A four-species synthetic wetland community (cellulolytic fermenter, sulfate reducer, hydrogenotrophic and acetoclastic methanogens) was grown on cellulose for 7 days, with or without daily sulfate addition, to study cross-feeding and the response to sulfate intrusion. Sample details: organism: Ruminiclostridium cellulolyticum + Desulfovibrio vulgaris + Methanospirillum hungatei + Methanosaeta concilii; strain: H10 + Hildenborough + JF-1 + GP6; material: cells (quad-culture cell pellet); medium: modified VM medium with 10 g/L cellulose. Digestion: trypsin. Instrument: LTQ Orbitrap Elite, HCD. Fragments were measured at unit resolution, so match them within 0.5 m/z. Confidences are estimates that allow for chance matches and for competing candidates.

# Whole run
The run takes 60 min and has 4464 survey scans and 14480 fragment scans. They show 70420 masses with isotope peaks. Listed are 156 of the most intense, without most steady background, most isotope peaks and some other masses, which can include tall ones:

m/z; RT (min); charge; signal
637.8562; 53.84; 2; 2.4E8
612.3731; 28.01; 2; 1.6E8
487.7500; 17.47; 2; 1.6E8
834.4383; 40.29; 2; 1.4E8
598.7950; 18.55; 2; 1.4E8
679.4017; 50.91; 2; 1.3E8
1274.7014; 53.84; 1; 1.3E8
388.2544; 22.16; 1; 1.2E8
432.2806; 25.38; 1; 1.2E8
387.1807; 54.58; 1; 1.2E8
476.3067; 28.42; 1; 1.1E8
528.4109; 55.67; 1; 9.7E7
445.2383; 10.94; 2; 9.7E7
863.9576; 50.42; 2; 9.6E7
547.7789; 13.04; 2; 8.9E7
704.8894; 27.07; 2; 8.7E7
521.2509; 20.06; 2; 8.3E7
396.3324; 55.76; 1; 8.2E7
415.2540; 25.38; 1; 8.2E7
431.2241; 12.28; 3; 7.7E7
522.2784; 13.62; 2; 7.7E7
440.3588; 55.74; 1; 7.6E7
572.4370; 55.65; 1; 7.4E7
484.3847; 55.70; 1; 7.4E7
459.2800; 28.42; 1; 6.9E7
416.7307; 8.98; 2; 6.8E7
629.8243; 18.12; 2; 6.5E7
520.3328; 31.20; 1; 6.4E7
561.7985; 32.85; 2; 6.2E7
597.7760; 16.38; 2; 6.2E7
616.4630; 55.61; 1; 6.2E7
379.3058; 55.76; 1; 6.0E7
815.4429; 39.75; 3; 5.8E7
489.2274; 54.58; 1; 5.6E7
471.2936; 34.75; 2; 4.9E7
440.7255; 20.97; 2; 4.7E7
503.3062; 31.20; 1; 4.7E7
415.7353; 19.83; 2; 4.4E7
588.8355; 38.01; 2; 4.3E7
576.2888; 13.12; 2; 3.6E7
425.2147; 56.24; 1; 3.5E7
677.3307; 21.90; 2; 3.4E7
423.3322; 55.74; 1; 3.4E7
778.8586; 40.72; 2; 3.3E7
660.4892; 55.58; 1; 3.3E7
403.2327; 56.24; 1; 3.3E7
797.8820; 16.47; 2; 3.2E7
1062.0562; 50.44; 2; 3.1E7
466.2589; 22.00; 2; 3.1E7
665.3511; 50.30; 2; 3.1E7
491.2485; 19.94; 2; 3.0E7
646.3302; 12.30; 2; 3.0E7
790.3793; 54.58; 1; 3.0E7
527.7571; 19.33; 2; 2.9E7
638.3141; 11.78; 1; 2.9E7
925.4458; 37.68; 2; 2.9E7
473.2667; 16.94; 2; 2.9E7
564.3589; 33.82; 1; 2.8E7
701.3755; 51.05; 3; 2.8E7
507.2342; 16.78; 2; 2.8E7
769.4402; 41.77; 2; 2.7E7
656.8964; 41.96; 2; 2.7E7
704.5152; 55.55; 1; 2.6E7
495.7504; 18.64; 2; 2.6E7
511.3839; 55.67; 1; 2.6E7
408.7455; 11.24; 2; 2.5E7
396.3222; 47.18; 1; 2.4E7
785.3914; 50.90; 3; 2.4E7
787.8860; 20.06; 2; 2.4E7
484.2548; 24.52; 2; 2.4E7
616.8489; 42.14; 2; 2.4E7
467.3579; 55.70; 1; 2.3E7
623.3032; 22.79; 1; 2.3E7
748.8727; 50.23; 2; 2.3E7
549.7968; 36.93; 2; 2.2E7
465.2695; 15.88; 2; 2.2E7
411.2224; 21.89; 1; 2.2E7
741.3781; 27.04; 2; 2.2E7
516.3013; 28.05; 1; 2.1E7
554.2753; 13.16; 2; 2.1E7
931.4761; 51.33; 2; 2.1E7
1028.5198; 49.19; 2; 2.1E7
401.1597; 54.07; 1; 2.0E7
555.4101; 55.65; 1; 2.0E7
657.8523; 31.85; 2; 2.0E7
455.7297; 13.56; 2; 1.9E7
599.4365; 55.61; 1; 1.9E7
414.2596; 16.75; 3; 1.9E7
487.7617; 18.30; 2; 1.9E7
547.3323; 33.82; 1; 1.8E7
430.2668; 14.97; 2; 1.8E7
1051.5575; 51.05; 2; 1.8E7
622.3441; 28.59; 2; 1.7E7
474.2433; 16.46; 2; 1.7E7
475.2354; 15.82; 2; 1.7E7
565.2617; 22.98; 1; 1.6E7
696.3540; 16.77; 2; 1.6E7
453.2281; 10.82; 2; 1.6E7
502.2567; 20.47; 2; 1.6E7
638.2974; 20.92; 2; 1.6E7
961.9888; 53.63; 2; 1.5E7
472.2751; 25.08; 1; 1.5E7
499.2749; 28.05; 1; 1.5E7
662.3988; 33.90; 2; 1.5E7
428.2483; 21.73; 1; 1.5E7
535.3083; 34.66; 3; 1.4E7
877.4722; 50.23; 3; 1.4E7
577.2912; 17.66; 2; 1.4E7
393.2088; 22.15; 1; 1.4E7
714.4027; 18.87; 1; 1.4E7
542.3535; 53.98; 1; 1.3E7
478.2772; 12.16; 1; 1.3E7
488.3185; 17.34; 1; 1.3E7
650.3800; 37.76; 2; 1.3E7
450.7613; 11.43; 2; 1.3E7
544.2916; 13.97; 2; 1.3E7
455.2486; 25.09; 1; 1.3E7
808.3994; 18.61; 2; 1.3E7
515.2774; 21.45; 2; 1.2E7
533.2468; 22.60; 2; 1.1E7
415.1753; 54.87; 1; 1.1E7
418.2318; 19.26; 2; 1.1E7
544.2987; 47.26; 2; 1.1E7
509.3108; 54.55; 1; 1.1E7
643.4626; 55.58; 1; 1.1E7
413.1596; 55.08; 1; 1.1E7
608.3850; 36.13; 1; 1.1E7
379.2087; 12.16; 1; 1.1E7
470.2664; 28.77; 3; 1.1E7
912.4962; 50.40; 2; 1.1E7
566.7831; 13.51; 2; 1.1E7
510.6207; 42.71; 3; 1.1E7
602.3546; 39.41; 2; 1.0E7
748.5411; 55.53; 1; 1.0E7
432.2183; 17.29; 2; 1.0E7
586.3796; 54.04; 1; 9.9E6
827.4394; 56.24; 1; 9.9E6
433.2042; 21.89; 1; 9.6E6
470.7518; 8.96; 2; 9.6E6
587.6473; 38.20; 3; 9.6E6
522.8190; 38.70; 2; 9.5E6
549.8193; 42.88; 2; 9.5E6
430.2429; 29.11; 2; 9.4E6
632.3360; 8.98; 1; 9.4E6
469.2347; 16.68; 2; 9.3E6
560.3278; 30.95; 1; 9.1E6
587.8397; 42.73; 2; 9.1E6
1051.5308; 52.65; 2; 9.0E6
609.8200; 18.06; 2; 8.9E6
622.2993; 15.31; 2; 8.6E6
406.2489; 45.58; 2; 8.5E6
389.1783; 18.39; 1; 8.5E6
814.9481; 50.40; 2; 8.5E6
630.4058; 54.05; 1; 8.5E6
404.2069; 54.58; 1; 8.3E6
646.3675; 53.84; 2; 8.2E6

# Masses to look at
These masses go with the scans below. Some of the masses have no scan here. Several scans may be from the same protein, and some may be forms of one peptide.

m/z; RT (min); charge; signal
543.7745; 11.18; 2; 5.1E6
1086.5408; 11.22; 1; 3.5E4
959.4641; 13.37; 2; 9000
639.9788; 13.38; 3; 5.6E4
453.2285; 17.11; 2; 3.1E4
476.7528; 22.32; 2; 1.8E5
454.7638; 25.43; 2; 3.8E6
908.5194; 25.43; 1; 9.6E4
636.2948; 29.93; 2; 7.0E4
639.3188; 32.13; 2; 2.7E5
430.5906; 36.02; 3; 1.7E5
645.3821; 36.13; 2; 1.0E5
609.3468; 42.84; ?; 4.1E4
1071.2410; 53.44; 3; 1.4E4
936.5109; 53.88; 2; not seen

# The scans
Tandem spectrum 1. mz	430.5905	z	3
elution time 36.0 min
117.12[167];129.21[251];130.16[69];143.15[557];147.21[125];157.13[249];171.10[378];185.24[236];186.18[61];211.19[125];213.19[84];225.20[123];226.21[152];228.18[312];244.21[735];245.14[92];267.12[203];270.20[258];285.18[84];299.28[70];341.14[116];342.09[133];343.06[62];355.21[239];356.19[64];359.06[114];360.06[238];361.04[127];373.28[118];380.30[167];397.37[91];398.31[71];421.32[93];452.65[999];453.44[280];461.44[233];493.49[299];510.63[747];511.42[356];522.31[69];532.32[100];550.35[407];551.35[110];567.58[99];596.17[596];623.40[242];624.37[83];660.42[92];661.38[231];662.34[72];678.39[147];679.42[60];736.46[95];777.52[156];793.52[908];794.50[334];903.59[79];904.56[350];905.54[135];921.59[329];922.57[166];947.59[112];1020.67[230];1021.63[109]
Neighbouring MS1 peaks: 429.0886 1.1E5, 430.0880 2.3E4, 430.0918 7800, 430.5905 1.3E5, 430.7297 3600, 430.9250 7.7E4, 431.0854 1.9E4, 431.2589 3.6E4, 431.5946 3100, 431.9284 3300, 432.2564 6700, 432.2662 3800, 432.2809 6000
Suggested sequence: VGIVQGLLHEPK - 0.99
Source protein: ABC transporter related (Ccel_2159, B8I468)
Fragment annotation:
117.12[167] "n/a";129.21[251] "a_2 or y_1-H2O";130.16[69] "n/a";143.15[557] "n/a";147.21[125] "y_1";157.13[249] "b_2";171.10[378] "n/a";185.24[236] "n/a";186.18[61] "n/a";211.19[125] "n/a";213.19[84] "n/a";225.20[123] "n/a";226.21[152] "y_2-H2O";228.18[312] "n/a";244.21[735] "y_2";245.14[92] "n/a";267.12[203] "n/a";270.20[258] "b_3";285.18[84] "n/a";299.28[70] "n/a";341.14[116] "n/a";342.09[133] "n/a";343.06[62] "n/a";355.21[239] "y_3-H2O";356.19[64] "n/a";359.06[114] "n/a";360.06[238] "n/a";361.04[127] "n/a";373.28[118] "y_3";380.30[167] "n/a";397.37[91] "y_7^2";398.31[71] "n/a";421.32[93] "n/a";452.65[999] "n/a";453.44[280] "n/a";461.44[233] "y_8^2";493.49[299] "n/a";510.63[747] "y_9^2";511.42[356] "n/a";522.31[69] "n/a";532.32[100] "n/a";550.35[407] "n/a";551.35[110] "n/a";567.58[99] "y_10^2";596.17[596] "y_11^2";623.40[242] "y_5";624.37[83] "y_5 M+1";660.42[92] "n/a";661.38[231] "n/a";662.34[72] "n/a";678.39[147] "n/a";679.42[60] "n/a";736.46[95] "y_6";777.52[156] "n/a";793.52[908] "y_7";794.50[334] "y_7 M+1";903.59[79] "y_8-H2O";904.56[350] "n/a";905.54[135] "n/a";921.59[329] "y_8";922.57[166] "y_8 M+1";947.59[112] "n/a";1020.67[230] "y_9";1021.63[109] "y_9 M+1"

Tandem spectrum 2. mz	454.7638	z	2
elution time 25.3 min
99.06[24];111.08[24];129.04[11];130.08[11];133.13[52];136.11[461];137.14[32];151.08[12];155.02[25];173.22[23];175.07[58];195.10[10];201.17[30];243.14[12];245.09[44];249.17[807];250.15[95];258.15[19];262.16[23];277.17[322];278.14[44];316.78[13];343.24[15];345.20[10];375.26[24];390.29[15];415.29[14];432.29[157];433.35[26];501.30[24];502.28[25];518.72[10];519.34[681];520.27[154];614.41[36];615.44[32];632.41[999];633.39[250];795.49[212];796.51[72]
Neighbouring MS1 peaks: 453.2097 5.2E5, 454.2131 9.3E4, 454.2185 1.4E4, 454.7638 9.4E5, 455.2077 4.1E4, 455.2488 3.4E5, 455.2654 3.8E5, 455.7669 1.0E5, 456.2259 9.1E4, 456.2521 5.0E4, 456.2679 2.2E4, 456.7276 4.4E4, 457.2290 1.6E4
Suggested sequence: LYISGISR - 0.99
Source protein: Small ribosomal subunit protein uS3 (rpsC, B8I7Y5)
Fragment annotation:
99.06[24] "n/a";111.08[24] "n/a";129.04[11] "n/a";130.08[11] "n/a";133.13[52] "n/a";136.11[461] "Imm-Y";137.14[32] "n/a";151.08[12] "n/a";155.02[25] "n/a";173.22[23] "n/a";175.07[58] "y_1";195.10[10] "n/a";201.17[30] "n/a";243.14[12] "n/a";245.09[44] "y_2-NH3";249.17[807] "a_2";250.15[95] "n/a";258.15[19] "n/a";262.16[23] "y_2";277.17[322] "b_2";278.14[44] "n/a";316.78[13] "n/a";343.24[15] "n/a";345.20[10] "n/a";375.26[24] "y_3";390.29[15] "b_3";415.29[14] "n/a";432.29[157] "y_4";433.35[26] "y_4 M+1";501.30[24] "y_5-H2O";502.28[25] "y_5-NH3";518.72[10] "n/a";519.34[681] "y_5";520.27[154] "y_5 M+1";614.41[36] "y_6-H2O";615.44[32] "n/a";632.41[999] "y_6";633.39[250] "y_6 M+1";795.49[212] "y_7";796.51[72] "y_7 M+1"

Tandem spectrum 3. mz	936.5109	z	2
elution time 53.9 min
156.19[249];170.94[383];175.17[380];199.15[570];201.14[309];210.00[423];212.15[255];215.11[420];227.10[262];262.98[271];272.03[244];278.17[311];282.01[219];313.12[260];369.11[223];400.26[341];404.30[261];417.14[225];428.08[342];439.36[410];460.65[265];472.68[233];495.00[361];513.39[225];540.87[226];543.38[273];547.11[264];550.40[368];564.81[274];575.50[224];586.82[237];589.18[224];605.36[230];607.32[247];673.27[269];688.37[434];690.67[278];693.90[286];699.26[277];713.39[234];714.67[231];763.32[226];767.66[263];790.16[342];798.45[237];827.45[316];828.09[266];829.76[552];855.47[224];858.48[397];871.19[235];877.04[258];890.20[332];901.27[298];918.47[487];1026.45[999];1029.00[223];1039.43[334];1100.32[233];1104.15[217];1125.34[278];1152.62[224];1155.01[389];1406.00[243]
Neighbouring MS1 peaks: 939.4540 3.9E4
Suggested sequence: none found

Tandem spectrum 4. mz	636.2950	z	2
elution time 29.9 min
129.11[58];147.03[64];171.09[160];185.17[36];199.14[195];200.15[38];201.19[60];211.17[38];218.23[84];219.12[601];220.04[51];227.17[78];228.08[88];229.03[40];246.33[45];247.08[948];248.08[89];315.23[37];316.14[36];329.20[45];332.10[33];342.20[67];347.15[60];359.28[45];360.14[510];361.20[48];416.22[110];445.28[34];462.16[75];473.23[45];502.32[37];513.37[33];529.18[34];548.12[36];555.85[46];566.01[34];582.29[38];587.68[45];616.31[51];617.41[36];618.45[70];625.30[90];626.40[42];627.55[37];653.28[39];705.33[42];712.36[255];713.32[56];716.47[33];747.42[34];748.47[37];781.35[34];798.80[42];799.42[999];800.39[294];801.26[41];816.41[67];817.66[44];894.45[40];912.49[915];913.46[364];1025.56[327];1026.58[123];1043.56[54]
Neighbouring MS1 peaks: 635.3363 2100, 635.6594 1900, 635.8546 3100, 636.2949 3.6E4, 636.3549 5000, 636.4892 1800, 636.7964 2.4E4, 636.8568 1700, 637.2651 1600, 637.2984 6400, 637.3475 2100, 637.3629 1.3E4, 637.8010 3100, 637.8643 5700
Suggested sequence: unknown

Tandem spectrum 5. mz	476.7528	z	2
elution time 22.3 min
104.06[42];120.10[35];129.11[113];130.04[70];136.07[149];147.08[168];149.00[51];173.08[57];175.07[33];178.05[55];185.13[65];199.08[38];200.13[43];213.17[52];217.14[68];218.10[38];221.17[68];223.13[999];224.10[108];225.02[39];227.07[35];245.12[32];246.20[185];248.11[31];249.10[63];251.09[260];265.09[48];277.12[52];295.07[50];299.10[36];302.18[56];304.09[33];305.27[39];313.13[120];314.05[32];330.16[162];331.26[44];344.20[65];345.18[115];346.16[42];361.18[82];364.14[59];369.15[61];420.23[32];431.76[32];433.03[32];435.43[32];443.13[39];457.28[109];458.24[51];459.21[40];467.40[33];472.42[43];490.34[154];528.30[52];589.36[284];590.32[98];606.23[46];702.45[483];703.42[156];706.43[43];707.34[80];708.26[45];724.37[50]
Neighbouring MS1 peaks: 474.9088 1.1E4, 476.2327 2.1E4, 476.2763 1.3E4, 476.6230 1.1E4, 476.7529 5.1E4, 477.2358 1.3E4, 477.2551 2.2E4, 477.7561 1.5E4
Suggested sequence: SYLVEDVK - 0.99
Source protein: Small ribosomal subunit protein uS3 (rpsC, B8I7Y5)
Fragment annotation:
104.06[42] "n/a";120.10[35] "n/a";129.11[113] "y_1-H2O";130.04[70] "n/a";136.07[149] "Imm-Y";147.08[168] "y_1";149.00[51] "n/a";173.08[57] "n/a";175.07[33] "n/a";178.05[55] "n/a";185.13[65] "n/a";199.08[38] "n/a";200.13[43] "n/a";213.17[52] "n/a";217.14[68] "n/a";218.10[38] "n/a";221.17[68] "n/a";223.13[999] "a_2";224.10[108] "n/a";225.02[39] "n/a";227.07[35] "n/a";245.12[32] "n/a";246.20[185] "y_2";248.11[31] "n/a";249.10[63] "n/a";251.09[260] "b_2";265.09[48] "n/a";277.12[52] "n/a";295.07[50] "n/a";299.10[36] "n/a";302.18[56] "n/a";304.09[33] "n/a";305.27[39] "n/a";313.13[120] "n/a";314.05[32] "n/a";330.16[162] "n/a";331.26[44] "n/a";344.20[65] "y_3-NH3";345.18[115] "n/a";346.16[42] "n/a";361.18[82] "y_3";364.14[59] "b_3";369.15[61] "n/a";420.23[32] "n/a";431.76[32] "n/a";433.03[32] "n/a";435.43[32] "n/a";443.13[39] "n/a";457.28[109] "n/a";458.24[51] "n/a";459.21[40] "n/a";467.40[33] "n/a";472.42[43] "n/a";490.34[154] "y_4";528.30[52] "n/a";589.36[284] "y_5";590.32[98] "y_5 M+1";606.23[46] "n/a";702.45[483] "y_6";703.42[156] "y_6 M+1";706.43[43] "n/a";707.34[80] "b_6";708.26[45] "b_6 M+1";724.37[50] "n/a"

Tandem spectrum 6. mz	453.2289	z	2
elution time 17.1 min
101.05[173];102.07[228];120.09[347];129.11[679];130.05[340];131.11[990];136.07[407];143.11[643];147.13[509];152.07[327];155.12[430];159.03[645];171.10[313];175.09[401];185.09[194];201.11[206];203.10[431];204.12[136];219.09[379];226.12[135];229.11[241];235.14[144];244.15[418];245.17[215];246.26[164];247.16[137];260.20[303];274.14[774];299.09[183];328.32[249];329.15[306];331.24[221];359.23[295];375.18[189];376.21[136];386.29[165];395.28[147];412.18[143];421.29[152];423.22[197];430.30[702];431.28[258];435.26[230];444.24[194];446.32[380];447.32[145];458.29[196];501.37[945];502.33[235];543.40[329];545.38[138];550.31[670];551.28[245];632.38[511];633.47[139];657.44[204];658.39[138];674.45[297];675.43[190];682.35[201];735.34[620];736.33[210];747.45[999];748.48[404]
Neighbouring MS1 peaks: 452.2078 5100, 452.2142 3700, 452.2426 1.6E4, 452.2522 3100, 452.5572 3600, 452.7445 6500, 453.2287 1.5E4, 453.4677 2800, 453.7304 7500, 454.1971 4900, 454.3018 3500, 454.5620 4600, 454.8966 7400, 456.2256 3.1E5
Suggested sequence: SADMAALAR - 0.99
Source protein: Peptidoglycan-associated lipoprotein (pal, Q726K3, Nitratidesulfovibrio vulgaris)
Fragment annotation:
101.05[173] "n/a";102.07[228] "n/a";120.09[347] "n/a";129.11[679] "n/a";130.05[340] "n/a";131.11[990] "a_2";136.07[407] "n/a";143.11[643] "n/a";147.13[509] "n/a";152.07[327] "n/a";155.12[430] "n/a";159.03[645] "b_2";171.10[313] "n/a";175.09[401] "y_1";185.09[194] "n/a";201.11[206] "n/a";203.10[431] "n/a";204.12[136] "n/a";219.09[379] "n/a";226.12[135] "n/a";229.11[241] "y_2-NH3";235.14[144] "n/a";244.15[418] "n/a";245.17[215] "n/a";246.26[164] "n/a";247.16[137] "n/a";260.20[303] "n/a";274.14[774] "b_3";299.09[183] "n/a";328.32[249] "n/a";329.15[306] "n/a";331.24[221] "n/a";359.23[295] "y_3";375.18[189] "n/a";376.21[136] "n/a";386.29[165] "n/a";395.28[147] "n/a";412.18[143] "n/a";421.29[152] "n/a";423.22[197] "n/a";430.30[702] "y_4";431.28[258] "y_4 M+1";435.26[230] "n/a";444.24[194] "p-H2O^2";446.32[380] "n/a";447.32[145] "n/a";458.29[196] "n/a";501.37[945] "y_5";502.33[235] "y_5 M+1";543.40[329] "n/a";545.38[138] "n/a";550.31[670] "n/a";551.28[245] "n/a";632.38[511] "y_6";633.47[139] "y_6 M+1";657.44[204] "n/a";658.39[138] "n/a";674.45[297] "n/a";675.43[190] "n/a";682.35[201] "n/a";735.34[620] "n/a";736.33[210] "n/a";747.45[999] "y_7";748.48[404] "y_7 M+1"

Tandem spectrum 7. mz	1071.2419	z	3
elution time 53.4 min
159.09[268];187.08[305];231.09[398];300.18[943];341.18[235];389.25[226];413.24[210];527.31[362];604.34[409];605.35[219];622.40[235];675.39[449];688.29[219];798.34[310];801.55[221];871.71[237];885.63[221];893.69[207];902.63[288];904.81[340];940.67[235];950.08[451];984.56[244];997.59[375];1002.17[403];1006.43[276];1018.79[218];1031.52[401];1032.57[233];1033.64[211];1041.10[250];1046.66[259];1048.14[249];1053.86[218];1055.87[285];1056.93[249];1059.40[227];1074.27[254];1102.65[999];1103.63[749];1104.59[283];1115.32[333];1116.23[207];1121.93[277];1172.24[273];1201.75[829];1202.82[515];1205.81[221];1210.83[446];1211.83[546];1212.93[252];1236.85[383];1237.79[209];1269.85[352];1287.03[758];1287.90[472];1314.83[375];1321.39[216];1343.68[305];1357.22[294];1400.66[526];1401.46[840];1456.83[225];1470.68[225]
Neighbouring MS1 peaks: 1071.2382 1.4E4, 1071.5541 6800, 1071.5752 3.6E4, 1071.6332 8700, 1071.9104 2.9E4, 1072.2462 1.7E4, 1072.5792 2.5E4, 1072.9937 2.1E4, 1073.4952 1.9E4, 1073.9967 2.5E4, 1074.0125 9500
Suggested sequence: SVLINITEIKVPEM[Oxidation]DAQLVAENIASQLEK - 0.99
Source protein: Small ribosomal subunit protein uS3 (rpsC, B8I7Y5)
Fragment annotation:
159.09[268] "a_2";187.08[305] "b_2";231.09[398] "n/a";300.18[943] "b_3";341.18[235] "n/a";389.25[226] "y_3";413.24[210] "b_4";527.31[362] "b_5";604.34[409] "y_5";605.35[219] "n/a";622.40[235] "b_6-H2O";675.39[449] "y_6";688.29[219] "n/a";798.34[310] "n/a";801.55[221] "n/a";871.71[237] "n/a";885.63[221] "b_16^2";893.69[207] "n/a";902.63[288] "y_8";904.81[340] "n/a";940.67[235] "b_17-H2O^2";950.08[451] "n/a";984.56[244] "n/a";997.59[375] "n/a";1002.17[403] "n/a";1006.43[276] "b_18^2";1018.79[218] "n/a";1031.52[401] "y_9";1032.57[233] "y_9 M+1";1033.64[211] "n/a";1041.10[250] "n/a";1046.66[259] "b_19-H2O^2";1048.14[249] "n/a";1053.86[218] "n/a";1055.87[285] "b_19^2";1056.93[249] "n/a";1059.40[227] "n/a";1074.27[254] "n/a";1102.65[999] "y_10";1103.63[749] "y_10 M+1";1104.59[283] "n/a";1115.32[333] "y_20^2";1116.23[207] "n/a";1121.93[277] "n/a";1172.24[273] "n/a";1201.75[829] "y_11";1202.82[515] "y_11 M+1";1205.81[221] "n/a";1210.83[446] "b_11";1211.83[546] "n/a";1212.93[252] "n/a";1236.85[383] "n/a";1237.79[209] "n/a";1269.85[352] "n/a";1287.03[758] "y_23^2";1287.90[472] "n/a";1314.83[375] "y_12";1321.39[216] "n/a";1343.68[305] "y_24^2";1357.22[294] "n/a";1400.66[526] "y_25^2";1401.46[840] "n/a";1456.83[225] "y_26^2";1470.68[225] "n/a"

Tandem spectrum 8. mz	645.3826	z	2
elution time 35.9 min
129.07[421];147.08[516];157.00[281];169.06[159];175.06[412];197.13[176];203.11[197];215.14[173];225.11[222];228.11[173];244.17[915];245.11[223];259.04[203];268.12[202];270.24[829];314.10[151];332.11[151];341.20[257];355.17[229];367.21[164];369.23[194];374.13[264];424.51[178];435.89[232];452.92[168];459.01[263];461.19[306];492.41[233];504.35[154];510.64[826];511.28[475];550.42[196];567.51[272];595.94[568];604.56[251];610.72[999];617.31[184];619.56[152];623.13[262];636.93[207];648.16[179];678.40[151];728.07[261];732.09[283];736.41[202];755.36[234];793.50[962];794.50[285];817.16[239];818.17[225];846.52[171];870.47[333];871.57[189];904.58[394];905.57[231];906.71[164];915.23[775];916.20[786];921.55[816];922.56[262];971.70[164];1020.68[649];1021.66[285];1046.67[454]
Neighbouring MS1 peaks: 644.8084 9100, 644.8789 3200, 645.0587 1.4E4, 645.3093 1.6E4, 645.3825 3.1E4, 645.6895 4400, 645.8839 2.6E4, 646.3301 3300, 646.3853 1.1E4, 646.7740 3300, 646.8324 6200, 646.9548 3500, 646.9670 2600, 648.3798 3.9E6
Same neutral mass as scan 1, in a different charge state and at about the same time. The peaks in common include scan 1's y_2, y_6, y_7, y_8, y_8^2, y_9, y_10^2 and y_11^2.
Suggested sequence: VGIVQGLLHEPK - 0.99
Source protein: ABC transporter related (Ccel_2159, B8I468)
Fragment annotation:
129.07[421] "a_2 or y_1-H2O";147.08[516] "y_1";157.00[281] "b_2";169.06[159] "n/a";175.06[412] "n/a";197.13[176] "n/a";203.11[197] "n/a";215.14[173] "n/a";225.11[222] "n/a";228.11[173] "n/a";244.17[915] "y_2";245.11[223] "n/a";259.04[203] "n/a";268.12[202] "n/a";270.24[829] "b_3";314.10[151] "n/a";332.11[151] "n/a";341.20[257] "a_4";355.17[229] "n/a";367.21[164] "n/a";369.23[194] "b_4";374.13[264] "n/a";424.51[178] "n/a";435.89[232] "n/a";452.92[168] "n/a";459.01[263] "n/a";461.19[306] "y_8^2";492.41[233] "n/a";504.35[154] "n/a";510.64[826] "n/a";511.28[475] "y_9^2";550.42[196] "n/a";567.51[272] "y_10^2";595.94[568] "y_11^2";604.56[251] "n/a";610.72[999] "n/a";617.31[184] "n/a";619.56[152] "n/a";623.13[262] "n/a";636.93[207] "n/a";648.16[179] "n/a";678.40[151] "n/a";728.07[261] "n/a";732.09[283] "n/a";736.41[202] "y_6";755.36[234] "n/a";793.50[962] "y_7";794.50[285] "y_7 M+1";817.16[239] "n/a";818.17[225] "n/a";846.52[171] "n/a";870.47[333] "n/a";871.57[189] "n/a";904.58[394] "n/a";905.57[231] "n/a";906.71[164] "n/a";915.23[775] "n/a";916.20[786] "n/a";921.55[816] "y_8";922.56[262] "y_8 M+1";971.70[164] "n/a";1020.68[649] "y_9";1021.66[285] "y_9 M+1";1046.67[454] "b_10"

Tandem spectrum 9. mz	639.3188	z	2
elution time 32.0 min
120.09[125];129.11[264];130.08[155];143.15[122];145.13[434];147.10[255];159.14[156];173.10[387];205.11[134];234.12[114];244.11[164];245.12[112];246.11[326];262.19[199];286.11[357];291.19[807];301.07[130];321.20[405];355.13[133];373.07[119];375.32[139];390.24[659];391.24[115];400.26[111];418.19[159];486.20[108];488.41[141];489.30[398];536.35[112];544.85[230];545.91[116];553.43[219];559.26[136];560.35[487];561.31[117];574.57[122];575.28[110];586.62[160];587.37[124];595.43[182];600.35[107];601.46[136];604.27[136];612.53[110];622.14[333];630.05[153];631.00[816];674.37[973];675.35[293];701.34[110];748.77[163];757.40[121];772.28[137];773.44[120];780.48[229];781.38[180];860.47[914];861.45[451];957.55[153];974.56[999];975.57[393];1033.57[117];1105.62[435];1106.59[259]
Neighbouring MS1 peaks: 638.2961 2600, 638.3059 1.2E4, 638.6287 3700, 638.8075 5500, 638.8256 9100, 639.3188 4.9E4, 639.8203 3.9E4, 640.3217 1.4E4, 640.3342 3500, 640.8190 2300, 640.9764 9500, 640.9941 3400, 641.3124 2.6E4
Suggested sequence: ATMNWNAVVGSK - 0.99
Source protein: Phage protein (Ccel_3308, B8I141)
Fragment annotation:
120.09[125] "n/a";129.11[264] "y_1-H2O";130.08[155] "n/a";143.15[122] "n/a";145.13[434] "a_2";147.10[255] "y_1";159.14[156] "Imm-W";173.10[387] "b_2";205.11[134] "n/a";234.12[114] "y_2";244.11[164] "n/a";245.12[112] "n/a";246.11[326] "n/a";262.19[199] "n/a";286.11[357] "b_3-H2O";291.19[807] "y_3";301.07[130] "n/a";321.20[405] "n/a";355.13[133] "n/a";373.07[119] "n/a";375.32[139] "n/a";390.24[659] "y_4";391.24[115] "y_4 M+1";400.26[111] "b_4-H2O";418.19[159] "b_4";486.20[108] "n/a";488.41[141] "n/a";489.30[398] "y_5";536.35[112] "n/a";544.85[230] "n/a";545.91[116] "n/a";553.43[219] "y_10^2";559.26[136] "n/a";560.35[487] "y_6";561.31[117] "y_6 M+1";574.57[122] "n/a";575.28[110] "n/a";586.62[160] "n/a";587.37[124] "n/a";595.43[182] "n/a";600.35[107] "n/a";601.46[136] "n/a";604.27[136] "b_5";612.53[110] "n/a";622.14[333] "n/a";630.05[153] "n/a";631.00[816] "n/a";674.37[973] "y_7";675.35[293] "y_7 M+1";701.34[110] "b_6-NH3";748.77[163] "n/a";757.40[121] "n/a";772.28[137] "b_7-NH3";773.44[120] "n/a";780.48[229] "n/a";781.38[180] "n/a";860.47[914] "y_8";861.45[451] "y_8 M+1";957.55[153] "n/a";974.56[999] "y_9";975.57[393] "y_9 M+1";1033.57[117] "n/a";1105.62[435] "y_10";1106.59[259] "y_10 M+1"

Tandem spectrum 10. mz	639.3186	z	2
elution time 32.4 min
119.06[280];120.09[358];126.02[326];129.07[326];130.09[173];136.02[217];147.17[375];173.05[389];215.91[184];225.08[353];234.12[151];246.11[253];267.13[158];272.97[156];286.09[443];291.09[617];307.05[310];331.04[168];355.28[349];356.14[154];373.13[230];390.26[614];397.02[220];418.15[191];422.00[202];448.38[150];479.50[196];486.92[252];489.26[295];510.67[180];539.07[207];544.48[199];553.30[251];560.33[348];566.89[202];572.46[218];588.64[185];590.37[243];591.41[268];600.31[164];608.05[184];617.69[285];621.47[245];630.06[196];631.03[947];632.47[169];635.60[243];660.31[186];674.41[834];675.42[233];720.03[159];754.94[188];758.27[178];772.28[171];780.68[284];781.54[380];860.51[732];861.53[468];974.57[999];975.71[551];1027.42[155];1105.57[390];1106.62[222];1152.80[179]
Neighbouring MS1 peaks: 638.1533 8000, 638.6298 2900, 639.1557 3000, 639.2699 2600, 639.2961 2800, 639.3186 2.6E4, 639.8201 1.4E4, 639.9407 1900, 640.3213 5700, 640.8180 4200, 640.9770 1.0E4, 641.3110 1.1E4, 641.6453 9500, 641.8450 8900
Same precursor as scan 9 and at about the same time. Recurring here: that scan's y_4, y_5, y_6, y_7, y_8, y_9, y_10 and y_10^2.
Suggested sequence: ATMNWNAVVGSK - 0.99
Source protein: Phage protein (Ccel_3308, B8I141)
Fragment annotation:
119.06[280] "n/a";120.09[358] "n/a";126.02[326] "n/a";129.07[326] "y_1-H2O";130.09[173] "n/a";136.02[217] "n/a";147.17[375] "y_1";173.05[389] "b_2";215.91[184] "n/a";225.08[353] "n/a";234.12[151] "y_2";246.11[253] "n/a";267.13[158] "n/a";272.97[156] "n/a";286.09[443] "b_3-H2O";291.09[617] "y_3";307.05[310] "n/a";331.04[168] "n/a";355.28[349] "n/a";356.14[154] "n/a";373.13[230] "n/a";390.26[614] "y_4";397.02[220] "n/a";418.15[191] "b_4";422.00[202] "n/a";448.38[150] "n/a";479.50[196] "n/a";486.92[252] "n/a";489.26[295] "y_5";510.67[180] "n/a";539.07[207] "n/a";544.48[199] "n/a";553.30[251] "y_10^2";560.33[348] "y_6";566.89[202] "n/a";572.46[218] "n/a";588.64[185] "n/a";590.37[243] "n/a";591.41[268] "n/a";600.31[164] "n/a";608.05[184] "n/a";617.69[285] "n/a";621.47[245] "n/a";630.06[196] "n/a";631.03[947] "n/a";632.47[169] "n/a";635.60[243] "n/a";660.31[186] "n/a";674.41[834] "y_7";675.42[233] "y_7 M+1";720.03[159] "n/a";754.94[188] "n/a";758.27[178] "n/a";772.28[171] "b_7-NH3";780.68[284] "n/a";781.54[380] "n/a";860.51[732] "y_8";861.53[468] "y_8 M+1";974.57[999] "y_9";975.71[551] "y_9 M+1";1027.42[155] "b_10-NH3";1105.57[390] "y_10";1106.62[222] "y_10 M+1";1152.80[179] "n/a"

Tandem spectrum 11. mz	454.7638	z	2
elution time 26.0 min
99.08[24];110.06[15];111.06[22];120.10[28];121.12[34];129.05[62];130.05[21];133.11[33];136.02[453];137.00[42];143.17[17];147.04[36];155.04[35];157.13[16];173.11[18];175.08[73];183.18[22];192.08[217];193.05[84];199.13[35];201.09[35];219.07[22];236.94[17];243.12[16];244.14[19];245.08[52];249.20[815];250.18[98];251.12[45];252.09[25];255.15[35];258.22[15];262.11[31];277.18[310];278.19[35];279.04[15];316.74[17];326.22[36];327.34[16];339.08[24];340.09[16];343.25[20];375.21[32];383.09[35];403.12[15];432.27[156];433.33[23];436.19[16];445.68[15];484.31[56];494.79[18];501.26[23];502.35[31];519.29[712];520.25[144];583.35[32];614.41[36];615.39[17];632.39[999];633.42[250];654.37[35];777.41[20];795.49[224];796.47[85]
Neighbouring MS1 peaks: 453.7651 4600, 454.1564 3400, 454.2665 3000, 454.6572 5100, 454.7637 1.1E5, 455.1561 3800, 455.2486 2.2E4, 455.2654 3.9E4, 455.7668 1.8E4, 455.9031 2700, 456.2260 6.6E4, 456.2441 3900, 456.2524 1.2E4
The same precursor as scan 2. The peaks in common include scan 2's b_2, y_1, y_2, y_3, y_4, y_5, y_6 and y_7.
Suggested sequence: LYISGISR - 0.99
Source protein: Small ribosomal subunit protein uS3 (rpsC, B8I7Y5)
Fragment annotation:
99.08[24] "n/a";110.06[15] "n/a";111.06[22] "n/a";120.10[28] "n/a";121.12[34] "n/a";129.05[62] "n/a";130.05[21] "n/a";133.11[33] "n/a";136.02[453] "Imm-Y";137.00[42] "n/a";143.17[17] "n/a";147.04[36] "n/a";155.04[35] "n/a";157.13[16] "n/a";173.11[18] "n/a";175.08[73] "y_1";183.18[22] "n/a";192.08[217] "n/a";193.05[84] "n/a";199.13[35] "n/a";201.09[35] "n/a";219.07[22] "n/a";236.94[17] "n/a";243.12[16] "n/a";244.14[19] "n/a";245.08[52] "y_2-NH3";249.20[815] "a_2";250.18[98] "n/a";251.12[45] "n/a";252.09[25] "n/a";255.15[35] "n/a";258.22[15] "n/a";262.11[31] "y_2";277.18[310] "b_2";278.19[35] "n/a";279.04[15] "n/a";316.74[17] "n/a";326.22[36] "n/a";327.34[16] "n/a";339.08[24] "n/a";340.09[16] "n/a";343.25[20] "n/a";375.21[32] "y_3";383.09[35] "n/a";403.12[15] "n/a";432.27[156] "y_4";433.33[23] "y_4 M+1";436.19[16] "n/a";445.68[15] "n/a";484.31[56] "n/a";494.79[18] "n/a";501.26[23] "y_5-H2O";502.35[31] "y_5-NH3";519.29[712] "y_5";520.25[144] "y_5 M+1";583.35[32] "n/a";614.41[36] "y_6-H2O";615.39[17] "n/a";632.39[999] "y_6";633.42[250] "y_6 M+1";654.37[35] "n/a";777.41[20] "y_7-H2O";795.49[224] "y_7";796.47[85] "y_7 M+1"

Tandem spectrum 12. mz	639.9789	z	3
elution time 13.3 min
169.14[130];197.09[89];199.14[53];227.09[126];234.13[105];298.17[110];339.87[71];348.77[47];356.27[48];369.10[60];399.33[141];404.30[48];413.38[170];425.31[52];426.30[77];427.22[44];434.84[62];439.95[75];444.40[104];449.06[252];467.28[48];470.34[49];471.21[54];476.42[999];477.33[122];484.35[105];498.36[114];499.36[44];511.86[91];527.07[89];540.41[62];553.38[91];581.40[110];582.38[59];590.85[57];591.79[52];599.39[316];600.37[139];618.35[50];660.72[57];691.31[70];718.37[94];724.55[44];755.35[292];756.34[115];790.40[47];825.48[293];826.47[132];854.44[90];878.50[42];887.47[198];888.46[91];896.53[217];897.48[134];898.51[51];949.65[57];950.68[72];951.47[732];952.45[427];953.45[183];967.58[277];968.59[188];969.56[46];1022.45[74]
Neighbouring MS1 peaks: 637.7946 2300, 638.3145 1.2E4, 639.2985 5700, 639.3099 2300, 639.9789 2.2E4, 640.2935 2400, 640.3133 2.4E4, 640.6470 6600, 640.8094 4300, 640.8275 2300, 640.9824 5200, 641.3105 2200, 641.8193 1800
Suggested sequence: KQVAATPEAAPVSDM[Oxidation]GDSK - 0.99
Source protein: Peptidoglycan-associated lipoprotein (pal, Q726K3, Nitratidesulfovibrio vulgaris)
Fragment annotation:
169.14[130] "n/a";197.09[89] "n/a";199.14[53] "n/a";227.09[126] "n/a";234.13[105] "y_2";298.17[110] "n/a";339.87[71] "n/a";348.77[47] "b_7^2";356.27[48] "b_3";369.10[60] "n/a";399.33[141] "a_4";404.30[48] "n/a";413.38[170] "b_8^2";425.31[52] "n/a";426.30[77] "n/a";427.22[44] "n/a";434.84[62] "n/a";439.95[75] "n/a";444.40[104] "n/a";449.06[252] "b_9^2";467.28[48] "y_9-H2O^2";470.34[49] "a_5";471.21[54] "n/a";476.42[999] "y_9^2";477.33[122] "n/a";484.35[105] "b_10^2";498.36[114] "b_5";499.36[44] "b_5 M+1";511.86[91] "y_10^2";527.07[89] "n/a";540.41[62] "n/a";553.38[91] "y_5";581.40[110] "b_6-H2O";582.38[59] "n/a";590.85[57] "n/a";591.79[52] "n/a";599.39[316] "b_6";600.37[139] "b_6 M+1";618.35[50] "n/a";660.72[57] "n/a";691.31[70] "n/a";718.37[94] "n/a";724.55[44] "n/a";755.35[292] "y_7";756.34[115] "y_7 M+1";790.40[47] "n/a";825.48[293] "b_8";826.47[132] "b_8 M+1";854.44[90] "y_8";878.50[42] "b_9-H2O";887.47[198] "n/a";888.46[91] "n/a";896.53[217] "b_9";897.48[134] "b_9 M+1";898.51[51] "n/a";949.65[57] "b_10-H2O";950.68[72] "n/a";951.47[732] "y_9";952.45[427] "y_9 M+1";953.45[183] "n/a";967.58[277] "b_10";968.59[188] "b_10 M+1";969.56[46] "n/a";1022.45[74] "y_10"

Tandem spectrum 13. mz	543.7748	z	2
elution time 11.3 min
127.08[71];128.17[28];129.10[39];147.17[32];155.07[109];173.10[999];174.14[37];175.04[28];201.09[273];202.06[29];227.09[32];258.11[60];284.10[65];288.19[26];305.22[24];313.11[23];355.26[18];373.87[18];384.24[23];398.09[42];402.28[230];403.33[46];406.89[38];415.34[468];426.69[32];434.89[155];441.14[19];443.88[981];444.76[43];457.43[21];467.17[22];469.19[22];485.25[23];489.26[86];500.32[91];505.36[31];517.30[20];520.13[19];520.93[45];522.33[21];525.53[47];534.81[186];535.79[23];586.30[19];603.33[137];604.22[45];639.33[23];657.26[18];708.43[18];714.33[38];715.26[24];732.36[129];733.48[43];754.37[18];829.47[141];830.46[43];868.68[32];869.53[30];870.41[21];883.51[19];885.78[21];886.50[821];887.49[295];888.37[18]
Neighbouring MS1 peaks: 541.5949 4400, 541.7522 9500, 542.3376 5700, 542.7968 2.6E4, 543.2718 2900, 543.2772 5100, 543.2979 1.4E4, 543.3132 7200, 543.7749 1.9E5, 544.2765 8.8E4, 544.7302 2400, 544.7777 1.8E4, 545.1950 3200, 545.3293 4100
Suggested sequence: SIGPENSPGTK - 0.99
Source protein: Respiratory-chain NADH dehydrogenase domain 51 kDa subunit (Ccel_2304, B8I4Y7)
Fragment annotation:
127.08[71] "n/a";128.17[28] "n/a";129.10[39] "y_1-H2O";147.17[32] "y_1";155.07[109] "n/a";173.10[999] "a_2";174.14[37] "n/a";175.04[28] "n/a";201.09[273] "b_2";202.06[29] "n/a";227.09[32] "n/a";258.11[60] "b_3";284.10[65] "n/a";288.19[26] "y_3-NH3";305.22[24] "y_3";313.11[23] "n/a";355.26[18] "b_4";373.87[18] "n/a";384.24[23] "y_4-H2O";398.09[42] "n/a";402.28[230] "y_4";403.33[46] "y_4 M+1";406.89[38] "n/a";415.34[468] "y_8^2";426.69[32] "n/a";434.89[155] "y_9-H2O^2";441.14[19] "n/a";443.88[981] "y_9^2";444.76[43] "n/a";457.43[21] "n/a";467.17[22] "n/a";469.19[22] "n/a";485.25[23] "n/a";489.26[86] "y_5";500.32[91] "y_10^2";505.36[31] "n/a";517.30[20] "n/a";520.13[19] "n/a";520.93[45] "n/a";522.33[21] "n/a";525.53[47] "n/a";534.81[186] "p-H2O^2";535.79[23] "n/a";586.30[19] "n/a";603.33[137] "y_6";604.22[45] "y_6 M+1";639.33[23] "n/a";657.26[18] "n/a";708.43[18] "n/a";714.33[38] "y_7-H2O";715.26[24] "n/a";732.36[129] "y_7";733.48[43] "y_7 M+1";754.37[18] "n/a";829.47[141] "y_8";830.46[43] "y_8 M+1";868.68[32] "n/a";869.53[30] "n/a";870.41[21] "n/a";883.51[19] "n/a";885.78[21] "n/a";886.50[821] "y_9";887.49[295] "y_9 M+1";888.37[18] "n/a"

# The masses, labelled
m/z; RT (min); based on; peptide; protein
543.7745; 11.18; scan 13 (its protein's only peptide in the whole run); SIGPENSPGTK; Respiratory-chain NADH dehydrogenase domain 51 kDa subunit (B8I4Y7) (rests on one peptide)
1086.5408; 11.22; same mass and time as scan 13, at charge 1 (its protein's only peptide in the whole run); SIGPENSPGTK; Respiratory-chain NADH dehydrogenase domain 51 kDa subunit (B8I4Y7) (rests on one peptide)
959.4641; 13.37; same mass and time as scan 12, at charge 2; KQVAATPEAAPVSDM[Oxidation]GDSK; pal
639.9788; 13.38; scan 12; KQVAATPEAAPVSDM[Oxidation]GDSK; pal
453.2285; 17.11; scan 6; SADMAALAR; pal
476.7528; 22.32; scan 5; SYLVEDVK; rpsC
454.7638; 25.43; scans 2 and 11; LYISGISR; rpsC
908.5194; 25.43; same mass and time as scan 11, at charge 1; LYISGISR; rpsC
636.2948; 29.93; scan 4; unlabelled; -
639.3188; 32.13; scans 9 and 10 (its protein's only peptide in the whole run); ATMNWNAVVGSK; Phage protein (B8I141) (rests on one peptide)
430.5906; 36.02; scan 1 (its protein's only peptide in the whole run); VGIVQGLLHEPK; ABC transporter related (B8I468) (rests on one peptide)
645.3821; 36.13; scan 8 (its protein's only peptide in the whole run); VGIVQGLLHEPK; ABC transporter related (B8I468) (rests on one peptide)
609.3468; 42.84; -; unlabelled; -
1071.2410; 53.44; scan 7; SVLINITEIKVPEM[Oxidation]DAQLVAENIASQLEK; rpsC
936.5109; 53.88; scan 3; unlabelled; -

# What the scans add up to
- Scans 2, 5, 7 and 11: 3 peptides of Small ribosomal subunit protein uS3 (rpsC, B8I7Y5). These scans cover residues 31-38, 47-54 and 98-126 of its 222 residues.
- Scans 6 and 12: 2 peptides of Peptidoglycan-associated lipoprotein (pal, Q726K3, Nitratidesulfovibrio vulgaris). These scans cover residues 26-53 of its 167 residues.